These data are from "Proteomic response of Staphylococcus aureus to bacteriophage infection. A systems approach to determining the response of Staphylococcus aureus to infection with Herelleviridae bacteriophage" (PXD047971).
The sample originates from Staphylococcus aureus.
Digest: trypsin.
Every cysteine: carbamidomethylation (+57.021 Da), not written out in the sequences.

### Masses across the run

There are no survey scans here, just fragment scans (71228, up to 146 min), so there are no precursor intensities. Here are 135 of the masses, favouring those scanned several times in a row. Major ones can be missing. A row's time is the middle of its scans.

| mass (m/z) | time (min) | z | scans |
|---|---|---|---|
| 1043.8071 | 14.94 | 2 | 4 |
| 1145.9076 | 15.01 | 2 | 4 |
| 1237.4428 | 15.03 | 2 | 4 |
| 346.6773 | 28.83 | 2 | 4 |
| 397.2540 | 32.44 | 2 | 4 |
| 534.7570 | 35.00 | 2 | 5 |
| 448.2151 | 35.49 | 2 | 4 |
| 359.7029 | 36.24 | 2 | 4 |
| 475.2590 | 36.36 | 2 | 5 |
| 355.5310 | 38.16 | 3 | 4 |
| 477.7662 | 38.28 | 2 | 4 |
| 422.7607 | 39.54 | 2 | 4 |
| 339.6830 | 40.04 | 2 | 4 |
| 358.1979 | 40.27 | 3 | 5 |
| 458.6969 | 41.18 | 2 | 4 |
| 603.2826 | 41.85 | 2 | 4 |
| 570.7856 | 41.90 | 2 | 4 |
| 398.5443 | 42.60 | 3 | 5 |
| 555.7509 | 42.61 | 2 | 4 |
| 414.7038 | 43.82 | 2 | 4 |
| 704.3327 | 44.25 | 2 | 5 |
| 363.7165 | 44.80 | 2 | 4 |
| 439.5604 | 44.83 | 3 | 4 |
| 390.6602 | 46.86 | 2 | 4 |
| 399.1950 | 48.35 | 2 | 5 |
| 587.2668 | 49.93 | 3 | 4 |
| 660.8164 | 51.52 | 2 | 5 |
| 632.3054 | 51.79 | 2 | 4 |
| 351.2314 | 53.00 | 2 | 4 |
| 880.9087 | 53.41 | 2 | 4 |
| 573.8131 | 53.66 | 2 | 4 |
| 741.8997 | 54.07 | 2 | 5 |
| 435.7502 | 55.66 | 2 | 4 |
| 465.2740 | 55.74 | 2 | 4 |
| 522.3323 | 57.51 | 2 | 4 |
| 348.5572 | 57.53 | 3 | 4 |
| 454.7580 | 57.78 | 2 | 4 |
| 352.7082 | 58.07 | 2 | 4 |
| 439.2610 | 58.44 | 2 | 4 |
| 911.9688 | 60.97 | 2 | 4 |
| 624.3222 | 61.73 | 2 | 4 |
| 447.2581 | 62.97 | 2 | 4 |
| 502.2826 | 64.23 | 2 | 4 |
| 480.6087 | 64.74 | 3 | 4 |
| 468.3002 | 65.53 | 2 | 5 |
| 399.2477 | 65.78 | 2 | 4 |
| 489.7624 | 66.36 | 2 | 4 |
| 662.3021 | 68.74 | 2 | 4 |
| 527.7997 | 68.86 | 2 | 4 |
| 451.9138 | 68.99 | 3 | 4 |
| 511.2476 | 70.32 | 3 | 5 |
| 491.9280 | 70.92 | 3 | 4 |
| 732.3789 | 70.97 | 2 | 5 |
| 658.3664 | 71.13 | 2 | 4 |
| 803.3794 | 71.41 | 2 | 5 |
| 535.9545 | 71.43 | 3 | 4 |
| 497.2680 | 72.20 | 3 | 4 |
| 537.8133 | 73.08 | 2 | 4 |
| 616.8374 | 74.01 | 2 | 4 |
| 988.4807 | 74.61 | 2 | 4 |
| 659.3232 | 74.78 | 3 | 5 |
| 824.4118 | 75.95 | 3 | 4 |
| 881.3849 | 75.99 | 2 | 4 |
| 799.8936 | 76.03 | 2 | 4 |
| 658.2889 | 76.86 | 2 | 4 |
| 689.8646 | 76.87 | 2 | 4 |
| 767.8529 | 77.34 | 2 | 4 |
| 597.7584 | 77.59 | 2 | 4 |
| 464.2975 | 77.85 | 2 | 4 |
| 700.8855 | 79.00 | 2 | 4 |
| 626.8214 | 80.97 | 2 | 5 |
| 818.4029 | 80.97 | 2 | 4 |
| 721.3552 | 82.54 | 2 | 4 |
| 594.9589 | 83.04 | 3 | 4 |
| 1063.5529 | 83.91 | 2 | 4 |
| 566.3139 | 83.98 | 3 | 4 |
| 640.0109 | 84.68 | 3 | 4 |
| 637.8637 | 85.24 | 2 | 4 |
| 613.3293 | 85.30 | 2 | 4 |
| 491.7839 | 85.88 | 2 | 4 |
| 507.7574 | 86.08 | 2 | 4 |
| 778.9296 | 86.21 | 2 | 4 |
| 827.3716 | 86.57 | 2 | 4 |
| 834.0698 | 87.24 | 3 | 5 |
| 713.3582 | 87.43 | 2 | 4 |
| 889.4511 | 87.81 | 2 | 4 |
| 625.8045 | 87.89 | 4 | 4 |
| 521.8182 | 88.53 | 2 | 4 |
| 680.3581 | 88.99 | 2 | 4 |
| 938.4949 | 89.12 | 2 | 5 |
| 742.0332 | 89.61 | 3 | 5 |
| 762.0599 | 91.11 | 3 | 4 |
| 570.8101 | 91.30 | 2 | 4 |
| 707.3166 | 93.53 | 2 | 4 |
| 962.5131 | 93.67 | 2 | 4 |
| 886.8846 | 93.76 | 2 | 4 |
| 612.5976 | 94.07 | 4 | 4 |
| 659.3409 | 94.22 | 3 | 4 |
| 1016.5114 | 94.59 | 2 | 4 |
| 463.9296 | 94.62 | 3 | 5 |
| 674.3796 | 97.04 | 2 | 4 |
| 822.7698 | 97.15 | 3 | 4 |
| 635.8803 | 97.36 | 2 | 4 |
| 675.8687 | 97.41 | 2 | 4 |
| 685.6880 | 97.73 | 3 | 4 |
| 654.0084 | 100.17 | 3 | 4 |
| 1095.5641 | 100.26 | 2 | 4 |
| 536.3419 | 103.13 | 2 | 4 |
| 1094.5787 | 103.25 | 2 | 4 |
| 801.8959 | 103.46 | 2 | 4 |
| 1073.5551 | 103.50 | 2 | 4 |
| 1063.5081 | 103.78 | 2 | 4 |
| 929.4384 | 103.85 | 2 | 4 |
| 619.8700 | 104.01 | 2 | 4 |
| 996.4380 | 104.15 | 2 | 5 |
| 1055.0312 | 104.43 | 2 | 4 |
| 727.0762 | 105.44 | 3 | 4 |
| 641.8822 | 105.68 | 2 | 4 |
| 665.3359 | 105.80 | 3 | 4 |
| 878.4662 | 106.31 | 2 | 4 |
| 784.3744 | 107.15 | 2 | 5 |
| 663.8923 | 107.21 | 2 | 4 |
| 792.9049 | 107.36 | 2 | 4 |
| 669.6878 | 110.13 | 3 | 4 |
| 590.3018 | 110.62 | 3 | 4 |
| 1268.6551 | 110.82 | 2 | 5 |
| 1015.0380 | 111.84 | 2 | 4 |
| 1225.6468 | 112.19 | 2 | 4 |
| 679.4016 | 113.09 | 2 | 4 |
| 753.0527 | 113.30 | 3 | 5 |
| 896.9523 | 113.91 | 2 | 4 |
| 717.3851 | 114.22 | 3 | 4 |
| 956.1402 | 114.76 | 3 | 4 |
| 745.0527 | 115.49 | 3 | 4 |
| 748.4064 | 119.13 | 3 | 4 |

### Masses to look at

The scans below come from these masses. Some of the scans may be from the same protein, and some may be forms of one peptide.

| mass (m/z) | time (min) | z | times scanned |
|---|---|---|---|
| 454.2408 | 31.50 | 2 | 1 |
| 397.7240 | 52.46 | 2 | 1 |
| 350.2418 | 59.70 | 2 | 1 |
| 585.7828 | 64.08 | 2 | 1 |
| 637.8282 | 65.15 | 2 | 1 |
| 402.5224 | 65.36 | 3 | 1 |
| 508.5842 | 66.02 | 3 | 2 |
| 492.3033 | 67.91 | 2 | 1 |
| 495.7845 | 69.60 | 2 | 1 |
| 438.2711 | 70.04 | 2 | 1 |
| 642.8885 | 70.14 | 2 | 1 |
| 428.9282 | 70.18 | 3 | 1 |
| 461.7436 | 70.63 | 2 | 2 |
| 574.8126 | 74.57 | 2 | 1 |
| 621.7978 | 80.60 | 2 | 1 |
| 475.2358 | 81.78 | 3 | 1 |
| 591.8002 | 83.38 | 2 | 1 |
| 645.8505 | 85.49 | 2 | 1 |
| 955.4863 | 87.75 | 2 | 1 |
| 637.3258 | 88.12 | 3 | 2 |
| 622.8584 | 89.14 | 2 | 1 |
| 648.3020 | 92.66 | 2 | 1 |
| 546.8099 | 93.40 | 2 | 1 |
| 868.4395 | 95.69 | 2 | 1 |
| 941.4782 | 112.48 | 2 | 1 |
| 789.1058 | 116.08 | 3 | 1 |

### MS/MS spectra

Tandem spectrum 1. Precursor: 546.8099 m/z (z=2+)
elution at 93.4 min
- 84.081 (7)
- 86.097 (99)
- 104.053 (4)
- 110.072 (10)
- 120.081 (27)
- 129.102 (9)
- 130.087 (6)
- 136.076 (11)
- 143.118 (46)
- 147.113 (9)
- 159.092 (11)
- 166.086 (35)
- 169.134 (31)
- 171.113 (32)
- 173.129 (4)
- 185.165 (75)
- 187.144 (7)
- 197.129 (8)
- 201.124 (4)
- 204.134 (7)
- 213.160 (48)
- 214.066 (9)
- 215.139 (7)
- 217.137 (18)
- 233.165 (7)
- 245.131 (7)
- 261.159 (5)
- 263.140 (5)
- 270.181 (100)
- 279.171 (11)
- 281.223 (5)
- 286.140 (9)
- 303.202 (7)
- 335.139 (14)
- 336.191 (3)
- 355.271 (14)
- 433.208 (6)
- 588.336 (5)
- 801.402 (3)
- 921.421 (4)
Sequences that fit:
1) IMFIGDIVGK | secure, 99%
Protein: Metallophosphoesterase (TMSFP482_11760, A0A5S9C402)
What each peak is:
- y1, 147.11
- y2, 204.13
- y3, 303.20
- y6, 588.34
- b2, 245.13
- y1-H2O, 129.10
- y1-NH3, 130.09
- a2, 217.14
- IVG internal, 270.18
- IGD internal, 286.14
- FIGD internal, 433.21
- immonium K-NH3, 84.08
- immonium L/I, 86.10
- immonium M, 104.05
- immonium F, 120.08

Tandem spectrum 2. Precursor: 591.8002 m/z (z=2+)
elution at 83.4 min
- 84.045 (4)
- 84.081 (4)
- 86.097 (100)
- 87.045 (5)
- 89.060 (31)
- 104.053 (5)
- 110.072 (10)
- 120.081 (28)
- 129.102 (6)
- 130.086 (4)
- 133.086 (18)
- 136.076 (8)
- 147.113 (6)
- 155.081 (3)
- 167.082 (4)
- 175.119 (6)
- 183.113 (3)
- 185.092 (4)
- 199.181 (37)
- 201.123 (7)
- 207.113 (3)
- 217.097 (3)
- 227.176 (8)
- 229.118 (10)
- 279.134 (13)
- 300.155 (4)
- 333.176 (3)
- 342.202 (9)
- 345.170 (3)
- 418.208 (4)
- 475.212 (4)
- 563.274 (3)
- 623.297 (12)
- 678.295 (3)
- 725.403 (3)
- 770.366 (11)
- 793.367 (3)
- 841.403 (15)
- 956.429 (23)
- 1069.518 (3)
Sequences that fit:
1) IIDAFGMRPY | secure, 99%
Protein: Similar to ABC transporter (ATP-binding protein) (SAV1931, A0A0H3JW52)
What each peak is:
- y2, 279.13
- y5, 623.30
- y6, 770.37
- y7, 841.40
- y8, 956.43
- y9, 1069.52
- b2, 227.18
- b3, 342.20
- y3-NH3, 418.21
- a2, 199.18
- ID-CO internal, 201.12
- ID internal, 229.12
- IDA internal, 300.16
- GMR internal, 345.17
- immonium L/I, 86.10
- immonium M, 104.05
- immonium F, 120.08
- immonium Y, 136.08

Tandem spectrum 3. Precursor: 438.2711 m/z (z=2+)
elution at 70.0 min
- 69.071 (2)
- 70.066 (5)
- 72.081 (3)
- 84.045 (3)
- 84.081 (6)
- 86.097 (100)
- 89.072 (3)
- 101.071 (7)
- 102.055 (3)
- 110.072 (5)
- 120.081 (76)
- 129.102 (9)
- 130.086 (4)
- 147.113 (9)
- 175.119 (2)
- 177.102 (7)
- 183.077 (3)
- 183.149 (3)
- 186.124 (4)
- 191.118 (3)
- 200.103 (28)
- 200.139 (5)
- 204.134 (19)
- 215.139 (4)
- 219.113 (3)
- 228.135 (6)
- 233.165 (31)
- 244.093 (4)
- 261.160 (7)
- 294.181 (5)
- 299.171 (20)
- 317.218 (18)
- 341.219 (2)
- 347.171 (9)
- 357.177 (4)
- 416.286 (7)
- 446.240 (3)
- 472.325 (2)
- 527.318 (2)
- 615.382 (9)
Sequences that fit:
1) LFAQVLGK | secure, 99%
Protein: Similar to ABC transporter (ATP-binding protein) (SAV1931, A0A0H3JW52)
What each peak is:
- y1, 147.11
- y2, 204.13
- y3, 317.22
- y4, 416.29
- y6, 615.38
- b2, 261.16
- y1-H2O, 129.10
- y1-NH3, 130.09
- y2-H2O, 186.12
- y5-NH3, 527.32
- a2, 233.17
- FA-CO internal, 191.12
- AQ internal, 200.10
- QV-CO internal, 200.14
- FA internal, 219.11
- QV internal, 228.14
- AQV internal, 299.17
- QVL internal, 341.22
- FAQ internal, 347.17
- FAQV internal, 446.24
- immonium V, 72.08
- immonium Q-NH3, 84.05
- immonium K-NH3, 84.08
- immonium L/I, 86.10
- immonium Q, 101.07
- immonium F, 120.08

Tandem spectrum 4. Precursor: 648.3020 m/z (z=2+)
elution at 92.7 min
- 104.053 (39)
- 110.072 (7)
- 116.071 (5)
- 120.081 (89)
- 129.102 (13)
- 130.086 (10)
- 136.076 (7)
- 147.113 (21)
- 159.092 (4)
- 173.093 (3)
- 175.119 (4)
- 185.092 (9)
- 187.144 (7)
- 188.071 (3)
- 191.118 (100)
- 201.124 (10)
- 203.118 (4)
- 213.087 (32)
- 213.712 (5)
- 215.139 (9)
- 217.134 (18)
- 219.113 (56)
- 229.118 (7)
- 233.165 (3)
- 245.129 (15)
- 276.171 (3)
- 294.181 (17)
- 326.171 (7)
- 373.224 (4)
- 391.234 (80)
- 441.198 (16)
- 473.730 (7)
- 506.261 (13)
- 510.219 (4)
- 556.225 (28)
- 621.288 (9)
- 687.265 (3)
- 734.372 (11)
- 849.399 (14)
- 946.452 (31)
Sequences that fit:
1) AFMPDIDDPFK | secure, 99%
Protein: Metallophosphoesterase (TMSFP482_11760, A0A5S9C402)
What each peak is:
- y1, 147.11
- y2, 294.18
- y3, 391.23
- y4, 506.26
- y5, 621.29
- y6, 734.37
- y7, 849.40
- y8, 946.45
- y8++, 473.73
- b2, 219.11
- y1-H2O, 129.10
- y1-NH3, 130.09
- y2-H2O, 276.17
- y3-H2O, 373.22
- a2, 191.12
- PD-CO internal, 185.09
- DI-CO internal, 201.12
- PD internal, 213.09
- PF-CO internal, 217.13
- DI internal, 229.12
- PF internal, 245.13
- PDI internal, 326.17
- PDID internal, 441.20
- PDIDD internal, 556.23
- immonium M, 104.05
- immonium F, 120.08

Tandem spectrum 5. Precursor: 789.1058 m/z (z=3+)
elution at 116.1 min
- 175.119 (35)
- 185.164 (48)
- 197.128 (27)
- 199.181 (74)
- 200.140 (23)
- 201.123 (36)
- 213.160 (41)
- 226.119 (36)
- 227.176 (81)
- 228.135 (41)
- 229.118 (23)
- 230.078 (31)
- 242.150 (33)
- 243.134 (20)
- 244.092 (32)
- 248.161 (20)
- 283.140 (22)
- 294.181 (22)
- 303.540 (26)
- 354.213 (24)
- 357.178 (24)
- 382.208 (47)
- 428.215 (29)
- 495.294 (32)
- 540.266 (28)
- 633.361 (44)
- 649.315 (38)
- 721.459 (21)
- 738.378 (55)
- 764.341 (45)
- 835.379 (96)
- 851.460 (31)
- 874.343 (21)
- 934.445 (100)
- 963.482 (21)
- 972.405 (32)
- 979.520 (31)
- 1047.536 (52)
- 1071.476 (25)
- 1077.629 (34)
Sequences that fit:
1) ILIPQGVINELQIVADSNDSVK | probable, 90%
Protein: Pili retraction protein pilT (pilT, A0AAJ5CSU3)
What each peak is:
- y6, 649.32
- y7, 764.34
- y8, 835.38
- y9, 934.45
- y10, 1047.54
- b2, 227.18
- b7, 721.46
- b10, 1077.63
- a2, 199.18
- PQG internal, 283.14
- INE internal, 357.18
- PQGV internal, 382.21
- PQGVI internal, 495.29

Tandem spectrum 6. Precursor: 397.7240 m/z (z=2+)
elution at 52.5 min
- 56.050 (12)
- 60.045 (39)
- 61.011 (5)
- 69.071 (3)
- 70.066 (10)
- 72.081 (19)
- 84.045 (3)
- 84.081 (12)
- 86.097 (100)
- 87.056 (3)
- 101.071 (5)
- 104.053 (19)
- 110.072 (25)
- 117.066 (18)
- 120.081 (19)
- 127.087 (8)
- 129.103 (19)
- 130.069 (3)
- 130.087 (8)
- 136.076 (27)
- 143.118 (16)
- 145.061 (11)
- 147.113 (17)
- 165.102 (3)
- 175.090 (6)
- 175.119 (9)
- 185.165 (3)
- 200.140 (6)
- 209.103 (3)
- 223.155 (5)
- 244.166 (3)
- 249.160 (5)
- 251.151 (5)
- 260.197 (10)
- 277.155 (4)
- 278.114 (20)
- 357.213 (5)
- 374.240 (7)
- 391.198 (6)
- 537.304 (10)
Sequences that fit:
1) SGLYNLK | probable, 85%
Protein: Similar to ABC transporter (ATP-binding protein) (SAV1931, A0A0H3JW52)
What each peak is:
- y1, 147.11
- y2, 260.20
- y3, 374.24
- y4, 537.30
- b2, 145.06
- y1-H2O, 129.10
- y1-NH3, 130.09
- y3-NH3, 357.21
- a1, 60.05
- a2, 117.07
- LY-CO internal, 249.16
- LY internal, 277.16
- YN internal, 278.11
- LYN internal, 391.20
- immonium K-NH3, 84.08
- immonium L/I, 86.10
- immonium N, 87.06
- immonium Y, 136.08

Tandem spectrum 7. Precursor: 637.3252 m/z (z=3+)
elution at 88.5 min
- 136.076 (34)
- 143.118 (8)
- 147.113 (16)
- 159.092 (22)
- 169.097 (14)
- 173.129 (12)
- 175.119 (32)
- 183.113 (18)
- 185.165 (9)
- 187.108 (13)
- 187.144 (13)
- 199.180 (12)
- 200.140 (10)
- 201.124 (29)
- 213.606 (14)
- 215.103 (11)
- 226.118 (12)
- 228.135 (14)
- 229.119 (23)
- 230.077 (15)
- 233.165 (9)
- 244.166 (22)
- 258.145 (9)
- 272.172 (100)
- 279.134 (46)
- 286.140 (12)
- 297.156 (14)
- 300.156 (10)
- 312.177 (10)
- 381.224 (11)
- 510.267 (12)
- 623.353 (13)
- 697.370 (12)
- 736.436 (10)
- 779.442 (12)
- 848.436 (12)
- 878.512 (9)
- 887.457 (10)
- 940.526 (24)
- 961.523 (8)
Sequences that fit:
1) VDIDNADNIGFLIEHPK | secure, 99%
Protein: Similar to ABC transporter (ATP-binding protein) (SAV1931, A0A0H3JW52)
What each peak is:
- y1, 147.11
- y2, 244.17
- y3, 381.22
- y4, 510.27
- y5, 623.35
- y5++, 312.18
- y6, 736.44
- y8, 940.53
- y15++, 848.44
- b2, 215.10
- a2, 187.11

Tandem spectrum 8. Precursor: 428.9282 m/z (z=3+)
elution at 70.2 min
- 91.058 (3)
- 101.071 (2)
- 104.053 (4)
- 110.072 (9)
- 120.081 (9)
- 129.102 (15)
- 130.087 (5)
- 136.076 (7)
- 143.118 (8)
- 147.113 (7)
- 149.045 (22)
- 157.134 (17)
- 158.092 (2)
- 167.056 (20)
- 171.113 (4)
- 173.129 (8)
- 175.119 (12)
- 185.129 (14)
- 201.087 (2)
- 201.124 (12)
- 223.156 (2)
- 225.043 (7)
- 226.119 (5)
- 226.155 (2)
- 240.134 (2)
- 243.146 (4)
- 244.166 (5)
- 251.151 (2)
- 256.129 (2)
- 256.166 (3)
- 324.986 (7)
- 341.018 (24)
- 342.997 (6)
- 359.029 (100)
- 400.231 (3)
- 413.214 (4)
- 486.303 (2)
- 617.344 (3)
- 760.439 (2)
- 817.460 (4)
Sequences that fit:
1) LAIAVSLMNKPK | secure, 99%
Protein: Similar to ABC transporter (ATP-binding protein) (SAV1931, A0A0H3JW52)
What each peak is:
- y1, 147.11
- y2, 244.17
- y4, 486.30
- y5, 617.34
- y7, 817.46
- b2, 185.13
- y1-H2O, 129.10
- y1-NH3, 130.09
- y2-H2O, 226.16
- y7-H2O++, 400.23
- a2, 157.13
- immonium M, 104.05

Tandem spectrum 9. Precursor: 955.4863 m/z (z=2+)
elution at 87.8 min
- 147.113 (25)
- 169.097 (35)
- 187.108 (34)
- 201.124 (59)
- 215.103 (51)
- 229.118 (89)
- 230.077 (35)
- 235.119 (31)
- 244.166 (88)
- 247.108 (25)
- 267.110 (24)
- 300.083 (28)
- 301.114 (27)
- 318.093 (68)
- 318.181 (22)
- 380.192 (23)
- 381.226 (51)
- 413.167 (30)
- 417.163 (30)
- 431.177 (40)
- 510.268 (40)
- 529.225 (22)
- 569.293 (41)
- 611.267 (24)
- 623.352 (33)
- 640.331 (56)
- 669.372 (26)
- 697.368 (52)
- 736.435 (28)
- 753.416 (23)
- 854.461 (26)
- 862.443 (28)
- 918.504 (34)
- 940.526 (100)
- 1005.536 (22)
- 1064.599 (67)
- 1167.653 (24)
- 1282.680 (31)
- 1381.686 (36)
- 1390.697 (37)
The same neutral mass as scan 7, at another charge. The peaks in common include scan 7's b2, y1, y2, y3, y4, y5, y6 and y8.
Sequences that fit:
1) VDIDNADNIGFLIEHPK | secure, 99%
Protein: Similar to ABC transporter (ATP-binding protein) (SAV1931, A0A0H3JW52)
What each peak is:
- y1, 147.11
- y2, 244.17
- y3, 381.23
- y4, 510.27
- y5, 623.35
- y6, 736.44
- y8, 940.53
- y10, 1167.65
- y11, 1282.68
- b2, 215.10
- b6-NH3, 611.27
- a2, 187.11
- DNA internal, 301.11
- IGF internal, 318.18
- IEH internal, 380.19

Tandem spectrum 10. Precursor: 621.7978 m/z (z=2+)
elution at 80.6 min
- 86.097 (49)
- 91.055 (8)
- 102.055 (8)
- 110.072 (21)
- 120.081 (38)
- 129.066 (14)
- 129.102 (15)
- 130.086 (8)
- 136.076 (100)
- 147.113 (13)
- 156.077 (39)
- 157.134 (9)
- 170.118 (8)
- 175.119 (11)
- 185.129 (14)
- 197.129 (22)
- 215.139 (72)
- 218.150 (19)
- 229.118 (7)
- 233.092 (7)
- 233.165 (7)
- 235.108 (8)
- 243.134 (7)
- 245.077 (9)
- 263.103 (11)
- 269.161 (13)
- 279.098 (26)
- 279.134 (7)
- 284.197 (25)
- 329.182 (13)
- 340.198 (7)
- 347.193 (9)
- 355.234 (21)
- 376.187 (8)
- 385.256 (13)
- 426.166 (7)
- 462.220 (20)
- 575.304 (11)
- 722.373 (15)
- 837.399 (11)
Sequences that fit:
1) EIYDFIDEAK | secure, 99%
Protein: Metallophosphoesterase (TMSFP482_11760, A0A5S9C402)
What each peak is:
- y1, 147.11
- y2, 218.15
- y3, 347.19
- y4, 462.22
- y5, 575.30
- y6, 722.37
- y7, 837.40
- b2, 243.13
- y1-H2O, 129.10
- y1-NH3, 130.09
- y3-H2O, 329.18
- a1, 102.06
- a2, 215.14
- ID internal, 229.12
- DF-CO internal, 235.11
- DE internal, 245.08
- DF internal, 263.10
- YD internal, 279.10
- DFI internal, 376.19
- YDF internal, 426.17
- immonium L/I, 86.10
- immonium F, 120.08
- immonium Y, 136.08

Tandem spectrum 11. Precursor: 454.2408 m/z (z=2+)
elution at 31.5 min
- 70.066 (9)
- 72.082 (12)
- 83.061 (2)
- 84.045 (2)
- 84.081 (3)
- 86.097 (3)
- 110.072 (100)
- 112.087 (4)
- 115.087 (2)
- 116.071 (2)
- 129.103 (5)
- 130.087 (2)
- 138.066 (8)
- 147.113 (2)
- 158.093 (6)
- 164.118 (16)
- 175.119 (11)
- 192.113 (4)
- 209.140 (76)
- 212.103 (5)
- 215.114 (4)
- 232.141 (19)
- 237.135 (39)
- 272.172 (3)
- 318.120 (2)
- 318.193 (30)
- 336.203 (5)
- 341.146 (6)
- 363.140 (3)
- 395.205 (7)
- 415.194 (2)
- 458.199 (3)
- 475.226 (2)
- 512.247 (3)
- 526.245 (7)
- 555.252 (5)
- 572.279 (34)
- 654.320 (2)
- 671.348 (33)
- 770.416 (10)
Sequences that fit:
1) HVVPNEGR | secure, 99%
Protein: Metallophosphoesterase (TMSFP482_11760, A0A5S9C402)
What each peak is:
- y1, 175.12
- y2, 232.14
- y4, 475.23
- y5, 572.28
- y6, 671.35
- y7, 770.42
- b2, 237.14
- b3, 336.20
- y1-NH3, 158.09
- y2-NH3, 215.11
- y4-NH3, 458.20
- y5-NH3, 555.25
- y6-NH3, 654.32
- b3-H2O, 318.19
- a2, 209.14
- PN internal, 212.10
- PNE internal, 341.15
- immonium P, 70.07
- immonium V, 72.08
- immonium E-H2O, 84.05
- immonium H, 110.07
- immonium R-NH3, 112.09

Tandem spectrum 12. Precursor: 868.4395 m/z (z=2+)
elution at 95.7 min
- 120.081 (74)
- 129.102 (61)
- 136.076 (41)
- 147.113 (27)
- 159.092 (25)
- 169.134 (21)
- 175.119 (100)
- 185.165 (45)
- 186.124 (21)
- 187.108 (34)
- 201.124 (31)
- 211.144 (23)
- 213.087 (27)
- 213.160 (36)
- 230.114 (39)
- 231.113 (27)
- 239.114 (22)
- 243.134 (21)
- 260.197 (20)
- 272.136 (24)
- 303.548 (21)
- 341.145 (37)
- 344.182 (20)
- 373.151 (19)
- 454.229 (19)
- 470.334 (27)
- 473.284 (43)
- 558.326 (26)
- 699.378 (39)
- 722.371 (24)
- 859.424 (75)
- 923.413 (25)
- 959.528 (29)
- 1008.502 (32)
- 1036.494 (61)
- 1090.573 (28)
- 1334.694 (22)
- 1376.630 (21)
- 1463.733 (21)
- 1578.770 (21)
Sequences that fit:
1) RDEMLMFLPENIAR with an M+1 precursor | secure, 99%
Protein: Pili retraction protein pilT (pilT, A0AAJ5CSU3)
What each peak is:
- y1, 175.12
- y4, 473.28
- y6, 699.38
- y8, 959.53
- y9, 1090.57
- y11, 1334.69
- y12, 1463.73
- y13, 1578.77
- b2, 272.14
- b7, 923.41
- b8, 1036.49
- b11, 1376.63
- a8, 1008.50
- parent-NH3++, 859.42
- LP internal, 211.14
- PEN internal, 341.15
- LPEN internal, 454.23
- immonium F, 120.08

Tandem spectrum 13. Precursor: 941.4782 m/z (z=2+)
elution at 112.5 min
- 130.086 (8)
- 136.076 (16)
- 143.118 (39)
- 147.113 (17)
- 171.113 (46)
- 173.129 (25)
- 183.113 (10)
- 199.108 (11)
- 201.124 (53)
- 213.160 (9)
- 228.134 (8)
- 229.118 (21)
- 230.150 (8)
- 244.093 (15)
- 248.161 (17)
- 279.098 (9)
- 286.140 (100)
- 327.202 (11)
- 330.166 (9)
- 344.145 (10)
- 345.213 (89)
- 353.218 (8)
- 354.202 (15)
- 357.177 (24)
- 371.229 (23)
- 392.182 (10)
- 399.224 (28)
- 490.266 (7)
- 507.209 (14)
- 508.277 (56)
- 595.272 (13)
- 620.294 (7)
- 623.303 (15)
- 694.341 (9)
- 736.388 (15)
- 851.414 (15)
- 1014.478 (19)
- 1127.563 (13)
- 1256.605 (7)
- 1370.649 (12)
Sequences that fit:
1) GLDILNELYDLDYPTK | secure, 99%
Protein: Pili retraction protein pilT (pilT, A0AAJ5CSU3)
What each peak is:
- y1, 147.11
- y2, 248.16
- y3, 345.21
- y4, 508.28
- y5, 623.30
- y6, 736.39
- y7, 851.41
- y8, 1014.48
- y9, 1127.56
- y10, 1256.61
- y11, 1370.65
- b2, 171.11
- b3, 286.14
- b4, 399.22
- y1-NH3, 130.09
- y2-H2O, 230.15
- y3-H2O, 327.20
- y4-H2O, 490.27
- y10-NH3++, 620.29
- a2, 143.12
- a4, 371.23
- PT internal, 199.11
- LD-CO internal, 201.12
- LN internal, 228.13
- LD internal, 229.12
- NE internal, 244.09
- YD internal, 279.10
- DLD internal, 344.15
- LNE internal, 357.18
- LYD internal, 392.18
- YDLD internal, 507.21
- immonium Y, 136.08

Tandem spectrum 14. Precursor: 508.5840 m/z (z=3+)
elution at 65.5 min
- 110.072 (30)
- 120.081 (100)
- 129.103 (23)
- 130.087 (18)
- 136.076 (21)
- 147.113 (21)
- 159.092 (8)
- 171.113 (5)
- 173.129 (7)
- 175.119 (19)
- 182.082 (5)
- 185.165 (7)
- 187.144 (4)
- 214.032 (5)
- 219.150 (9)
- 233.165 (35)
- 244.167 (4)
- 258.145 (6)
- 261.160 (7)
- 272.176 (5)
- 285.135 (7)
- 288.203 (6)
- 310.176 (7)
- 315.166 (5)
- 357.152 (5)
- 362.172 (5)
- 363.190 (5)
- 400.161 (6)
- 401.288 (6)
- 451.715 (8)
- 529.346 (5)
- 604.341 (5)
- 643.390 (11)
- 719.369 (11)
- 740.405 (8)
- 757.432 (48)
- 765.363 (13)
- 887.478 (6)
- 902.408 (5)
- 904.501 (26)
Sequences that fit:
1) IFVDFHAETTSEK | probable, 90%
Protein: Metallophosphoesterase (TMSFP482_11760, A0A5S9C402)
What each peak is:
- y1, 147.11
- y3, 363.19
- y7, 765.36
- y8++, 451.72
- b2, 261.16
- y1-H2O, 129.10
- y1-NH3, 130.09
- y2-H2O, 258.15
- a2, 233.17
- FH internal, 285.14
- FVD internal, 362.17
- DFH internal, 400.16
- immonium H, 110.07
- immonium F, 120.08

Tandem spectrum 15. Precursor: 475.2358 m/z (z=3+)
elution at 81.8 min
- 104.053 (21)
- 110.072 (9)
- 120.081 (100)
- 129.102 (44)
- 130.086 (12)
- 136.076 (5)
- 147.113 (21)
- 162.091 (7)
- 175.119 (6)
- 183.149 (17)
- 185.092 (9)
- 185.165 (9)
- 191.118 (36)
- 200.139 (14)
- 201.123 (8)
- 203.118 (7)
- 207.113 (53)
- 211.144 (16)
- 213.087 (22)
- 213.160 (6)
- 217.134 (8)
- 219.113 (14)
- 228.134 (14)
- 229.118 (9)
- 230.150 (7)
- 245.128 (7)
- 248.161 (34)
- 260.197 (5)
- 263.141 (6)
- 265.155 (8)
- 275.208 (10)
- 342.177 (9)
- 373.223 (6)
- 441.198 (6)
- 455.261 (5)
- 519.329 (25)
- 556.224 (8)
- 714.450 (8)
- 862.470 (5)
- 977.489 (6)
Relative to scan 4, this peptide measures about 128.10 Da heavier. Recurring here: scan 4's b2 and y1. Shifted by that mass: scan 4's y3 to 519.33 (y4 here), y6 to 862.47 (y7 here), y7 to 977.49 (y8 here).
Sequences that fit:
1) AFMPDIDDPFKK | secure, 99%
Protein: Metallophosphoesterase (TMSFP482_11760, A0A5S9C402)
What each peak is:
- y1, 147.11
- y2, 275.21
- y4, 519.33
- y7, 862.47
- y8, 977.49
- b2, 219.11
- y1-H2O, 129.10
- y1-NH3, 130.09
- a2, 191.12
- PD-CO internal, 185.09
- DI-CO internal, 201.12
- PD internal, 213.09
- PF-CO internal, 217.13
- DI internal, 229.12
- PF internal, 245.13
- PFK internal, 373.22
- PDID internal, 441.20
- PDIDD internal, 556.22
- immonium M, 104.05
- immonium F, 120.08

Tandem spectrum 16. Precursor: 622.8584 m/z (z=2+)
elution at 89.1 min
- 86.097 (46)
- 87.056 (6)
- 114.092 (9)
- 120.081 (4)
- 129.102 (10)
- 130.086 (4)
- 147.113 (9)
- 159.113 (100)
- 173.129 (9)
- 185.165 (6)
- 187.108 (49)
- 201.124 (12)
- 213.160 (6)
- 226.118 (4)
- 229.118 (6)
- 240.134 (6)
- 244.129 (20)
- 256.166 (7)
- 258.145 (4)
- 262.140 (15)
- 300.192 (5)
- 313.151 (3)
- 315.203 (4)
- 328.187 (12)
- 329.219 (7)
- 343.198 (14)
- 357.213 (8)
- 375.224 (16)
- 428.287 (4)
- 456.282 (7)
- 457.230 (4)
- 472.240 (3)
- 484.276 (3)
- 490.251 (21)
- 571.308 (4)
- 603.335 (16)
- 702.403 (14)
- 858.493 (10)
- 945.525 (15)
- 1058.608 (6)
Sequences that fit:
1) SVLSGVVIDLDK | secure, 99%
Protein: Metallophosphoesterase (TMSFP482_11760, A0A5S9C402)
What each peak is:
- y1, 147.11
- y2, 262.14
- y3, 375.22
- y4, 490.25
- y5, 603.34
- y6, 702.40
- y8, 858.49
- y9, 945.53
- y10, 1058.61
- b2, 187.11
- b3, 300.19
- y1-H2O, 129.10
- y1-NH3, 130.09
- y2-H2O, 244.13
- y3-H2O, 357.21
- y4-H2O, 472.24
- a2, 159.11
- LS-CO internal, 173.13
- VL-CO internal, 185.17
- LS internal, 201.12
- VL internal, 213.16
- ID internal, 229.12
- LSG-H2O internal, 240.13
- GVV internal, 256.17
- LSG internal, 258.15
- VID internal, 328.19
- SGVV internal, 343.20
- IDLD internal, 457.23
- immonium L/I, 86.10

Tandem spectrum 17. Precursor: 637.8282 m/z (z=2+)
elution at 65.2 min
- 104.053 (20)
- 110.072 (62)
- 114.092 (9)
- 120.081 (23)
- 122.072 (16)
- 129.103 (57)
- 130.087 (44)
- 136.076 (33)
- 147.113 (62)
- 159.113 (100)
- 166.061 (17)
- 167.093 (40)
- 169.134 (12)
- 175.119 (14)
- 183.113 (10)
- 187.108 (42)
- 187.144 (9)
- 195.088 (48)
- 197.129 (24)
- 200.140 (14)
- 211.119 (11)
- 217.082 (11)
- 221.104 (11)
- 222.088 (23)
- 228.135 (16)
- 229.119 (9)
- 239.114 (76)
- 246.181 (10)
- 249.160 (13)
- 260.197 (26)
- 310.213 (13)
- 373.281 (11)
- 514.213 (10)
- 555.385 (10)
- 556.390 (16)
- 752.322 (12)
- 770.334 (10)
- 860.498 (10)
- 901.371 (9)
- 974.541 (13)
Sequences that fit:
1) THSDIDTMLLK with an M+1 precursor | secure, 99%
Protein: Pili retraction protein pilT (pilT, A0AAJ5CSU3)
What each peak is:
- y1, 147.11
- y2, 260.20
- y3, 373.28
- b2, 239.11
- b7, 770.33
- b8, 901.37
- y1-H2O, 129.10
- y1-NH3, 130.09
- b2-H2O, 221.10
- b7-H2O, 752.32
- a2, 211.12
- immonium M, 104.05
- immonium H, 110.07

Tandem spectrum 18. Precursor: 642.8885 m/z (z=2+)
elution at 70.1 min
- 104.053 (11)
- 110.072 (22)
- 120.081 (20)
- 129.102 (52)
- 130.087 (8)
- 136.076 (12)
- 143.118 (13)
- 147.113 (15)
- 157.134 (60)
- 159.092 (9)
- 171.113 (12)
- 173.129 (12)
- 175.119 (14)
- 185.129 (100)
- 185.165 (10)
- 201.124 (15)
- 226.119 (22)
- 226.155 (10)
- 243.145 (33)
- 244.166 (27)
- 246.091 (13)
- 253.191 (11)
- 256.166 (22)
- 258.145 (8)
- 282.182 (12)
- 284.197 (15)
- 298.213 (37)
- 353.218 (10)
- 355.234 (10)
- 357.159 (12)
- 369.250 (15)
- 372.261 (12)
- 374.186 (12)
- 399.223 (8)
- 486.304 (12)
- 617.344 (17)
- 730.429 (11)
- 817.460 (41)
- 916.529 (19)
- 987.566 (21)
The same neutral mass as scan 8, in a different charge state and at about the same time. Recurring here: scan 8's b2, y1, y2, y4, y5 and y7.
Sequences that fit:
1) LAIAVSLMNKPK | secure, 99%
Protein: Similar to ABC transporter (ATP-binding protein) (SAV1931, A0A0H3JW52)
What each peak is:
- y1, 147.11
- y2, 244.17
- y3, 372.26
- y4, 486.30
- y5, 617.34
- y6, 730.43
- y7, 817.46
- y8, 916.53
- y9, 987.57
- b2, 185.13
- b3, 298.21
- b4, 369.25
- y1-H2O, 129.10
- y1-NH3, 130.09
- y2-H2O, 226.16
- y3-NH3, 355.23
- a2, 157.13
- AV-CO internal, 143.12
- AV internal, 171.11
- SL-CO internal, 173.13
- SL internal, 201.12
- NK internal, 243.15
- MN internal, 246.09
- AIA internal, 256.17
- AVS internal, 258.15
- IAV internal, 284.20
- MNK internal, 374.19
- immonium M, 104.05

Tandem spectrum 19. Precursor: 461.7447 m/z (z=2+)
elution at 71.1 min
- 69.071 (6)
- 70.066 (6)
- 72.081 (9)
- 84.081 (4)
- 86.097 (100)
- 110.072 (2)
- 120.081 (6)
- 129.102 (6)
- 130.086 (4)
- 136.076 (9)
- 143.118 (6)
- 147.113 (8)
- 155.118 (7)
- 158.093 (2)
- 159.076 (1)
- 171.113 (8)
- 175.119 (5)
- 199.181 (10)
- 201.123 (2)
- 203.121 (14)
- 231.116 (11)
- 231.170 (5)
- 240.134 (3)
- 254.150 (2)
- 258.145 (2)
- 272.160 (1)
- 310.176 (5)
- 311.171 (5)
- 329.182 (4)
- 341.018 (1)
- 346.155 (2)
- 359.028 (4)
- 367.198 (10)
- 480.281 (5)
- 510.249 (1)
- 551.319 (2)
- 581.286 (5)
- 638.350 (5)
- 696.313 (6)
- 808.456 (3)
Against scan 2, the neutral mass is about 260.11 Da lighter. Shifted by that mass: scan 2's y6 to 510.25 (y4 here), y7 to 581.29 (y5 here), y8 to 696.31 (y6 here).
Sequences that fit:
1) IIDAFGMR | favoured, 80%
Protein: Similar to ABC transporter (ATP-binding protein) (SAV1931, A0A0H3JW52), if the peptide is right
What each peak is:
- y1, 175.12
- y4, 510.25
- y5, 581.29
- y6, 696.31
- y1-NH3, 158.09
- y3-NH3, 346.16
- a2, 199.18
- immonium L/I, 86.10
- immonium F, 120.08

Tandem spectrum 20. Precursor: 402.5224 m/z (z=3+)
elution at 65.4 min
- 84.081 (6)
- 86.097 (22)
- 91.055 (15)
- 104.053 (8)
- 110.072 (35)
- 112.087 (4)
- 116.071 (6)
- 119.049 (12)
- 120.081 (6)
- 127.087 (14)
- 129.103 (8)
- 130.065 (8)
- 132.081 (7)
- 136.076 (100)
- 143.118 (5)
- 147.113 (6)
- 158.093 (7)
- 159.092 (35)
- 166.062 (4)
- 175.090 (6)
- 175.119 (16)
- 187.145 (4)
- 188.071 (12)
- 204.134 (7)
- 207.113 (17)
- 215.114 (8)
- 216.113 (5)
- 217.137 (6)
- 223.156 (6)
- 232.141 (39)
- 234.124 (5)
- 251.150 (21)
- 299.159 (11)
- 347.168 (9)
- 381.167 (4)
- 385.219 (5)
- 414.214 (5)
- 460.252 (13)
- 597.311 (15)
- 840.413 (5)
Sequences that fit:
1) YAMGWHLDGR | secure, 99%
Protein: Metallophosphoesterase (TMSFP482_11760, A0A5S9C402)
What each peak is:
- y1, 175.12
- y2, 232.14
- y3, 347.17
- y4, 460.25
- y5, 597.31
- y5++, 299.16
- y7, 840.41
- y1-NH3, 158.09
- y2-NH3, 215.11
- a2, 207.11
- HL-CO internal, 223.16
- HL internal, 251.15
- GWH internal, 381.17
- immonium L/I, 86.10
- immonium M, 104.05
- immonium H, 110.07
- immonium R-NH3, 112.09
- immonium Y, 136.08
- immonium W, 159.09

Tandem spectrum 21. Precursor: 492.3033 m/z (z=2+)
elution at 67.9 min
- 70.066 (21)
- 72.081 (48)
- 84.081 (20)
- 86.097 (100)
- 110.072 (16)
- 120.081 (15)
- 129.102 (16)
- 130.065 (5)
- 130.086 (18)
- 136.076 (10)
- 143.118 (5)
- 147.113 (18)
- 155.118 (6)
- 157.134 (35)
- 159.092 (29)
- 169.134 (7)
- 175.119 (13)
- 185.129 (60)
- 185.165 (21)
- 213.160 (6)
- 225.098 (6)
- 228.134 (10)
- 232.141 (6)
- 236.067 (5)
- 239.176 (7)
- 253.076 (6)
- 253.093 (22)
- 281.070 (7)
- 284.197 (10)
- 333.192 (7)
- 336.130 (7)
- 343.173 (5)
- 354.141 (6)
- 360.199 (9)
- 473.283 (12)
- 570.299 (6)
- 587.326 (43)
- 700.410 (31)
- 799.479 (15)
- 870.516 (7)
Sequences that fit:
1) LAVINLQGR | secure, 99%
Protein: Metallophosphoesterase (TMSFP482_11760, A0A5S9C402)
What each peak is:
- y1, 175.12
- y2, 232.14
- y3, 360.20
- y4, 473.28
- y5, 587.33
- y6, 700.41
- y7, 799.48
- y8, 870.52
- b2, 185.13
- b3, 284.20
- y3-NH3, 343.17
- y5-NH3, 570.30
- a2, 157.13
- VI-CO internal, 185.17
- VI internal, 213.16
- IN internal, 228.13
- immonium V, 72.08
- immonium L/I, 86.10

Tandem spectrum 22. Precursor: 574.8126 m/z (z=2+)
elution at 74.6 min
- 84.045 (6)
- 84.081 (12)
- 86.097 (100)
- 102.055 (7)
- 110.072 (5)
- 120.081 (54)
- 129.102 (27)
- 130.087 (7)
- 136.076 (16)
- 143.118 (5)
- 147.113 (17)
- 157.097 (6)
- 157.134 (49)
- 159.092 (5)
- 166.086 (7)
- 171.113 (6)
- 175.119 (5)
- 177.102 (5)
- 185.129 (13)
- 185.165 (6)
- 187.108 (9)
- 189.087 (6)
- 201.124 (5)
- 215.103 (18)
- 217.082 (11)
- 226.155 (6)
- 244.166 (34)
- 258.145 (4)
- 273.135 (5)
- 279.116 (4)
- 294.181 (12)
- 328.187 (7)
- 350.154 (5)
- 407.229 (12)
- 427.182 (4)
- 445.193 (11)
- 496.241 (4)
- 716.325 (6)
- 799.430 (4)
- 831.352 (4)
Sequences that fit:
1) ALSELDIYPK | probable, 90%
Protein: Similar to ABC transporter (ATP-binding protein) (SAV1931, A0A0H3JW52)
What each peak is:
- y1, 147.11
- y2, 244.17
- y3, 407.23
- b2, 185.13
- y1-H2O, 129.10
- y1-NH3, 130.09
- y2-H2O, 226.16
- a2, 157.13
- SE-CO internal, 189.09
- LS internal, 201.12
- SE internal, 217.08
- SELD internal, 445.19
- immonium E-H2O, 84.05
- immonium K-NH3, 84.08
- immonium L/I, 86.10
- immonium E, 102.06
- immonium Y, 136.08

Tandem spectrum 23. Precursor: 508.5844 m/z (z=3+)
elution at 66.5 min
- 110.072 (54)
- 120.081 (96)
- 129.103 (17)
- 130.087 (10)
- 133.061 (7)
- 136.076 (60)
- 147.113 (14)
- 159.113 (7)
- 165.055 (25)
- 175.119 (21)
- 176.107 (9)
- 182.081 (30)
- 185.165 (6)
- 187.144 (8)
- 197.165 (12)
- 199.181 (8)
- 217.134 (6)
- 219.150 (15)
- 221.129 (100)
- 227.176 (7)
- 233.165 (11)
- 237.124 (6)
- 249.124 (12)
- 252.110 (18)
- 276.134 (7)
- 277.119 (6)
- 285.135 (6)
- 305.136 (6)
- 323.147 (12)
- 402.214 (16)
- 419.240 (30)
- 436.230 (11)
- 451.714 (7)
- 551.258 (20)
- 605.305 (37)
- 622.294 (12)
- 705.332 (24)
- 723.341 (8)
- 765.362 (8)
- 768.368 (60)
The same precursor as scan 14. Shared peaks include scan 14's y1, y7 and y8++.
Sequences that fit:
1) IFVDFHAETTSEK | favoured, 75%
Protein: Metallophosphoesterase (TMSFP482_11760, A0A5S9C402), if the peptide is right
What each peak is:
- y1, 147.11
- y7, 765.36
- y8++, 451.71
- y1-H2O, 129.10
- y1-NH3, 130.09
- a2, 233.17
- immonium H, 110.07
- immonium F, 120.08

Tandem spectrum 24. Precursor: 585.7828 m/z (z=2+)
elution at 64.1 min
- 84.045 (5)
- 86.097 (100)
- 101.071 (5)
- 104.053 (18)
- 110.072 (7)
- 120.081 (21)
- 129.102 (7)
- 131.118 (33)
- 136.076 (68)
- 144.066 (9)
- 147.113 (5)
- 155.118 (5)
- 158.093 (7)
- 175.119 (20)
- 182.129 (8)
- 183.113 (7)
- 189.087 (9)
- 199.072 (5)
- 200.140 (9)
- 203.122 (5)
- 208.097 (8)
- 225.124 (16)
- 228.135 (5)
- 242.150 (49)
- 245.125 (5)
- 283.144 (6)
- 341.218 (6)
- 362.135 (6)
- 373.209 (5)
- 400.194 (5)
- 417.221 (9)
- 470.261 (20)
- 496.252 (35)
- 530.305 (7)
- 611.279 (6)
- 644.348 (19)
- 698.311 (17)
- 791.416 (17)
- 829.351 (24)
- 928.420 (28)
Sequences that fit:
1) DTYFNINQR | probable, 95%
Protein: Similar to ABC transporter (ATP-binding protein) (SAV1931, A0A0H3JW52)
What each peak is:
- y1, 175.12
- y3, 417.22
- y4, 530.31
- y5, 644.35
- y6, 791.42
- y1-NH3, 158.09
- y3-NH3, 400.19
- b2-H2O, 199.07
- b3-H2O, 362.14
- a2, 189.09
- NI-CO internal, 200.14
- NI internal, 228.14
- immonium Q-NH3, 84.05
- immonium L/I, 86.10
- immonium Q, 101.07
- immonium F, 120.08
- immonium Y, 136.08
Apparently also in the isolation window: IQVMSDFSSR [z=2] - b2 242.15, b3 341.22, y4 496.25, y5 611.28, y6 698.31, y7 829.35, y8 928.42

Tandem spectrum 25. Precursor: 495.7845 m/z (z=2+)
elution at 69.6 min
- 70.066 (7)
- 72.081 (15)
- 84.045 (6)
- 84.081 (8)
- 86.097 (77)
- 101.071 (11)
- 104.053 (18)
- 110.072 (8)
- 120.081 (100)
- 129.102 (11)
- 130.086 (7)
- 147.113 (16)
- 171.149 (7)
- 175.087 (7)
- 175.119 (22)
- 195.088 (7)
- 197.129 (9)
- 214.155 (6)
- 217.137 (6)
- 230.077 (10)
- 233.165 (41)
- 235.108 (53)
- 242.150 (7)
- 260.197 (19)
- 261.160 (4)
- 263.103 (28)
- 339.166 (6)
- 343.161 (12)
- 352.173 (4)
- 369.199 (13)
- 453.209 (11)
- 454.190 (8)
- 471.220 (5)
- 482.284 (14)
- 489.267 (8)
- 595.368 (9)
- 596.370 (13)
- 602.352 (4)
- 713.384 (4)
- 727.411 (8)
Sequences that fit:
1) FIQINDIK | secure, 99%
Protein: Metallophosphoesterase (TMSFP482_11760, A0A5S9C402)
What each peak is:
- y1, 147.11
- y2, 260.20
- y4, 489.27
- y5, 602.35
- b2, 261.16
- y1-H2O, 129.10
- y1-NH3, 130.09
- y6-NH3, 713.38
- a2, 233.17
- IQ-CO internal, 214.16
- ND internal, 230.08
- IQ internal, 242.15
- IND internal, 343.16
- QIND internal, 471.22
- immonium Q-NH3, 84.05
- immonium K-NH3, 84.08
- immonium L/I, 86.10
- immonium Q, 101.07
- immonium F, 120.08

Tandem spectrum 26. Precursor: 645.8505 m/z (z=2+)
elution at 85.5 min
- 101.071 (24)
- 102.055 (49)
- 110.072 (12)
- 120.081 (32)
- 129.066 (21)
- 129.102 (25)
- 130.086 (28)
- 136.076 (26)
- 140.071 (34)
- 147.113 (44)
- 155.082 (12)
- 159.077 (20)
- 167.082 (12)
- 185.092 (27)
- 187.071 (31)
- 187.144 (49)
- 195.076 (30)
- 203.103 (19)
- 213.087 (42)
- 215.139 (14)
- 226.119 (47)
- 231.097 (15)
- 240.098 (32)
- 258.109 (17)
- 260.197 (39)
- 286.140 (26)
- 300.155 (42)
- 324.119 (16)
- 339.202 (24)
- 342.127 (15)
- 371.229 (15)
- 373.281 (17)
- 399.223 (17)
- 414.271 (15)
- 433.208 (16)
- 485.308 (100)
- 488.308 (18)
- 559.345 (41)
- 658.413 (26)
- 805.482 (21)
Sequences that fit:
1) DAIETYIPQLK | secure, 99%
Protein: Metallophosphoesterase (TMSFP482_11760, A0A5S9C402)
What each peak is:
- y1, 147.11
- y2, 260.20
- y4, 485.31
- b2, 187.07
- b3, 300.16
- y1-H2O, 129.10
- y1-NH3, 130.09
- y3-NH3, 371.23
- a2, 159.08
- IPQ internal, 339.20
- immonium Q, 101.07
- immonium E, 102.06
- immonium Y, 136.08
Apparently also in the isolation window: ETEQFVADLIK [z=2] - b2 231.10, y3 373.28, y4 488.31, y5 559.35, y6 658.41, y7 805.48

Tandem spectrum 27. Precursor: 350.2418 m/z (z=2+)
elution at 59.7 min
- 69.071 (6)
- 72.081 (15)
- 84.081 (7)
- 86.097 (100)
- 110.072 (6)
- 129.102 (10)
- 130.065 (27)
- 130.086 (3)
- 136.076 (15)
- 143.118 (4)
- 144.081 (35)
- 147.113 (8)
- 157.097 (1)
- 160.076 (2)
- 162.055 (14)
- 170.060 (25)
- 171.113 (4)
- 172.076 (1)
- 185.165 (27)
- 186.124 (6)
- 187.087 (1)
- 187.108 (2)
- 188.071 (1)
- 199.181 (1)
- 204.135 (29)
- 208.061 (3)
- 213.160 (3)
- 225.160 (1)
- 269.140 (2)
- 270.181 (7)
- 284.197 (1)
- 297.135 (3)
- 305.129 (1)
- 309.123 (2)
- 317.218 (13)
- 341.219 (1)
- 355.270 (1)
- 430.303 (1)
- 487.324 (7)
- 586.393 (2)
Sequences that fit:
1) IVGLIGK | secure, 98%
Protein: Similar to ABC transporter (ATP-binding protein) (SAV1931, A0A0H3JW52)
What each peak is:
- y1, 147.11
- y2, 204.14
- y3, 317.22
- y4, 430.30
- y5, 487.32
- y6, 586.39
- b2, 213.16
- b3, 270.18
- y1-H2O, 129.10
- y1-NH3, 130.09
- y2-H2O, 186.12
- y2-NH3, 187.11
- a2, 185.17
- GL-CO internal, 143.12
- VG internal, 157.10
- GL internal, 171.11
- GLI internal, 284.20
- GLIG internal, 341.22
- immonium V, 72.08
- immonium K-NH3, 84.08
- immonium L/I, 86.10

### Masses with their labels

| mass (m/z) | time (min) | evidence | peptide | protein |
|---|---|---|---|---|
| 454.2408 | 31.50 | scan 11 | HVVPNEGR | Metallophosphoesterase (A0A5S9C402) |
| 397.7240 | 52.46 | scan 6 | SGLYNLK | Similar to ABC transporter (ATP-binding protein) (A0A0H3JW52) |
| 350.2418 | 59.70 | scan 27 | IVGLIGK | Similar to ABC transporter (ATP-binding protein) (A0A0H3JW52) |
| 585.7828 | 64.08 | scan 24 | DTYFNINQR | Similar to ABC transporter (ATP-binding protein) (A0A0H3JW52) |
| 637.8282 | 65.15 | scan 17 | THSDIDTMLLK with an M+1 precursor | pilT |
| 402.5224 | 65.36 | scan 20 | YAMGWHLDGR | Metallophosphoesterase (A0A5S9C402) |
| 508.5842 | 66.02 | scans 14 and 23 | IFVDFHAETTSEK | Metallophosphoesterase (A0A5S9C402) |
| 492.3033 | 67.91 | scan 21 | LAVINLQGR | Metallophosphoesterase (A0A5S9C402) |
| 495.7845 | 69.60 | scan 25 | FIQINDIK | Metallophosphoesterase (A0A5S9C402) |
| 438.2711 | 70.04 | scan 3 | LFAQVLGK | Similar to ABC transporter (ATP-binding protein) (A0A0H3JW52) |
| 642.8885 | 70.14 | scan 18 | LAIAVSLMNKPK | Similar to ABC transporter (ATP-binding protein) (A0A0H3JW52) |
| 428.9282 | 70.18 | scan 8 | LAIAVSLMNKPK | Similar to ABC transporter (ATP-binding protein) (A0A0H3JW52) |
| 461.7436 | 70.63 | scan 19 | IIDAFGMR (uncertain) | Similar to ABC transporter (ATP-binding protein) (A0A0H3JW52), if the peptide is right |
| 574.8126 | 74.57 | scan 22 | ALSELDIYPK | Similar to ABC transporter (ATP-binding protein) (A0A0H3JW52) |
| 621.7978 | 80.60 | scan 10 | EIYDFIDEAK | Metallophosphoesterase (A0A5S9C402) |
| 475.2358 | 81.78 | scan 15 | AFMPDIDDPFKK | Metallophosphoesterase (A0A5S9C402) |
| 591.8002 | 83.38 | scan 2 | IIDAFGMRPY | Similar to ABC transporter (ATP-binding protein) (A0A0H3JW52) |
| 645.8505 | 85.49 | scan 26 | DAIETYIPQLK | Metallophosphoesterase (A0A5S9C402) |
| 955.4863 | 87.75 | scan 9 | VDIDNADNIGFLIEHPK | Similar to ABC transporter (ATP-binding protein) (A0A0H3JW52) |
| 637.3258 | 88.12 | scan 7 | VDIDNADNIGFLIEHPK | Similar to ABC transporter (ATP-binding protein) (A0A0H3JW52) |
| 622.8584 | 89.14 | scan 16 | SVLSGVVIDLDK | Metallophosphoesterase (A0A5S9C402) |
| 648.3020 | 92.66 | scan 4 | AFMPDIDDPFK | Metallophosphoesterase (A0A5S9C402) |
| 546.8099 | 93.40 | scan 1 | IMFIGDIVGK | Metallophosphoesterase (A0A5S9C402) |
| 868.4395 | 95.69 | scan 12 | RDEMLMFLPENIAR with an M+1 precursor | pilT |
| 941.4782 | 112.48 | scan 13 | GLDILNELYDLDYPTK | pilT |
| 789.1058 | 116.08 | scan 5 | ILIPQGVINELQIVADSNDSVK | pilT |

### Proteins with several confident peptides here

- Scans 1, 4, 10, 11, 14, 15, 16, 20, 21, 25 and 26: 11 peptides of Metallophosphoesterase (TMSFP482_11760, A0A5S9C402). These scans cover residues 3-12, 16-26, 74-83, 102-130, 145-167 and 225-244 of its 265 residues. Scan 23 may belong here too.
- Scans 2, 3, 6, 7, 8, 9, 18, 22, 24 and 27: 8 peptides of Similar to ABC transporter (ATP-binding protein) (SAV1931, A0A0H3JW52). These scans cover residues 28-34, 57-73, 79-93, 103-112, 128-139, 259-268 and 279-287 of its 290 residues. Scan 19 may belong here too.
- Scans 5, 12, 13 and 17: 4 peptides of Pili retraction protein pilT (pilT, A0AAJ5CSU3). These scans cover residues 136-149, 186-207, 214-229 and 236-246 of its 357 residues.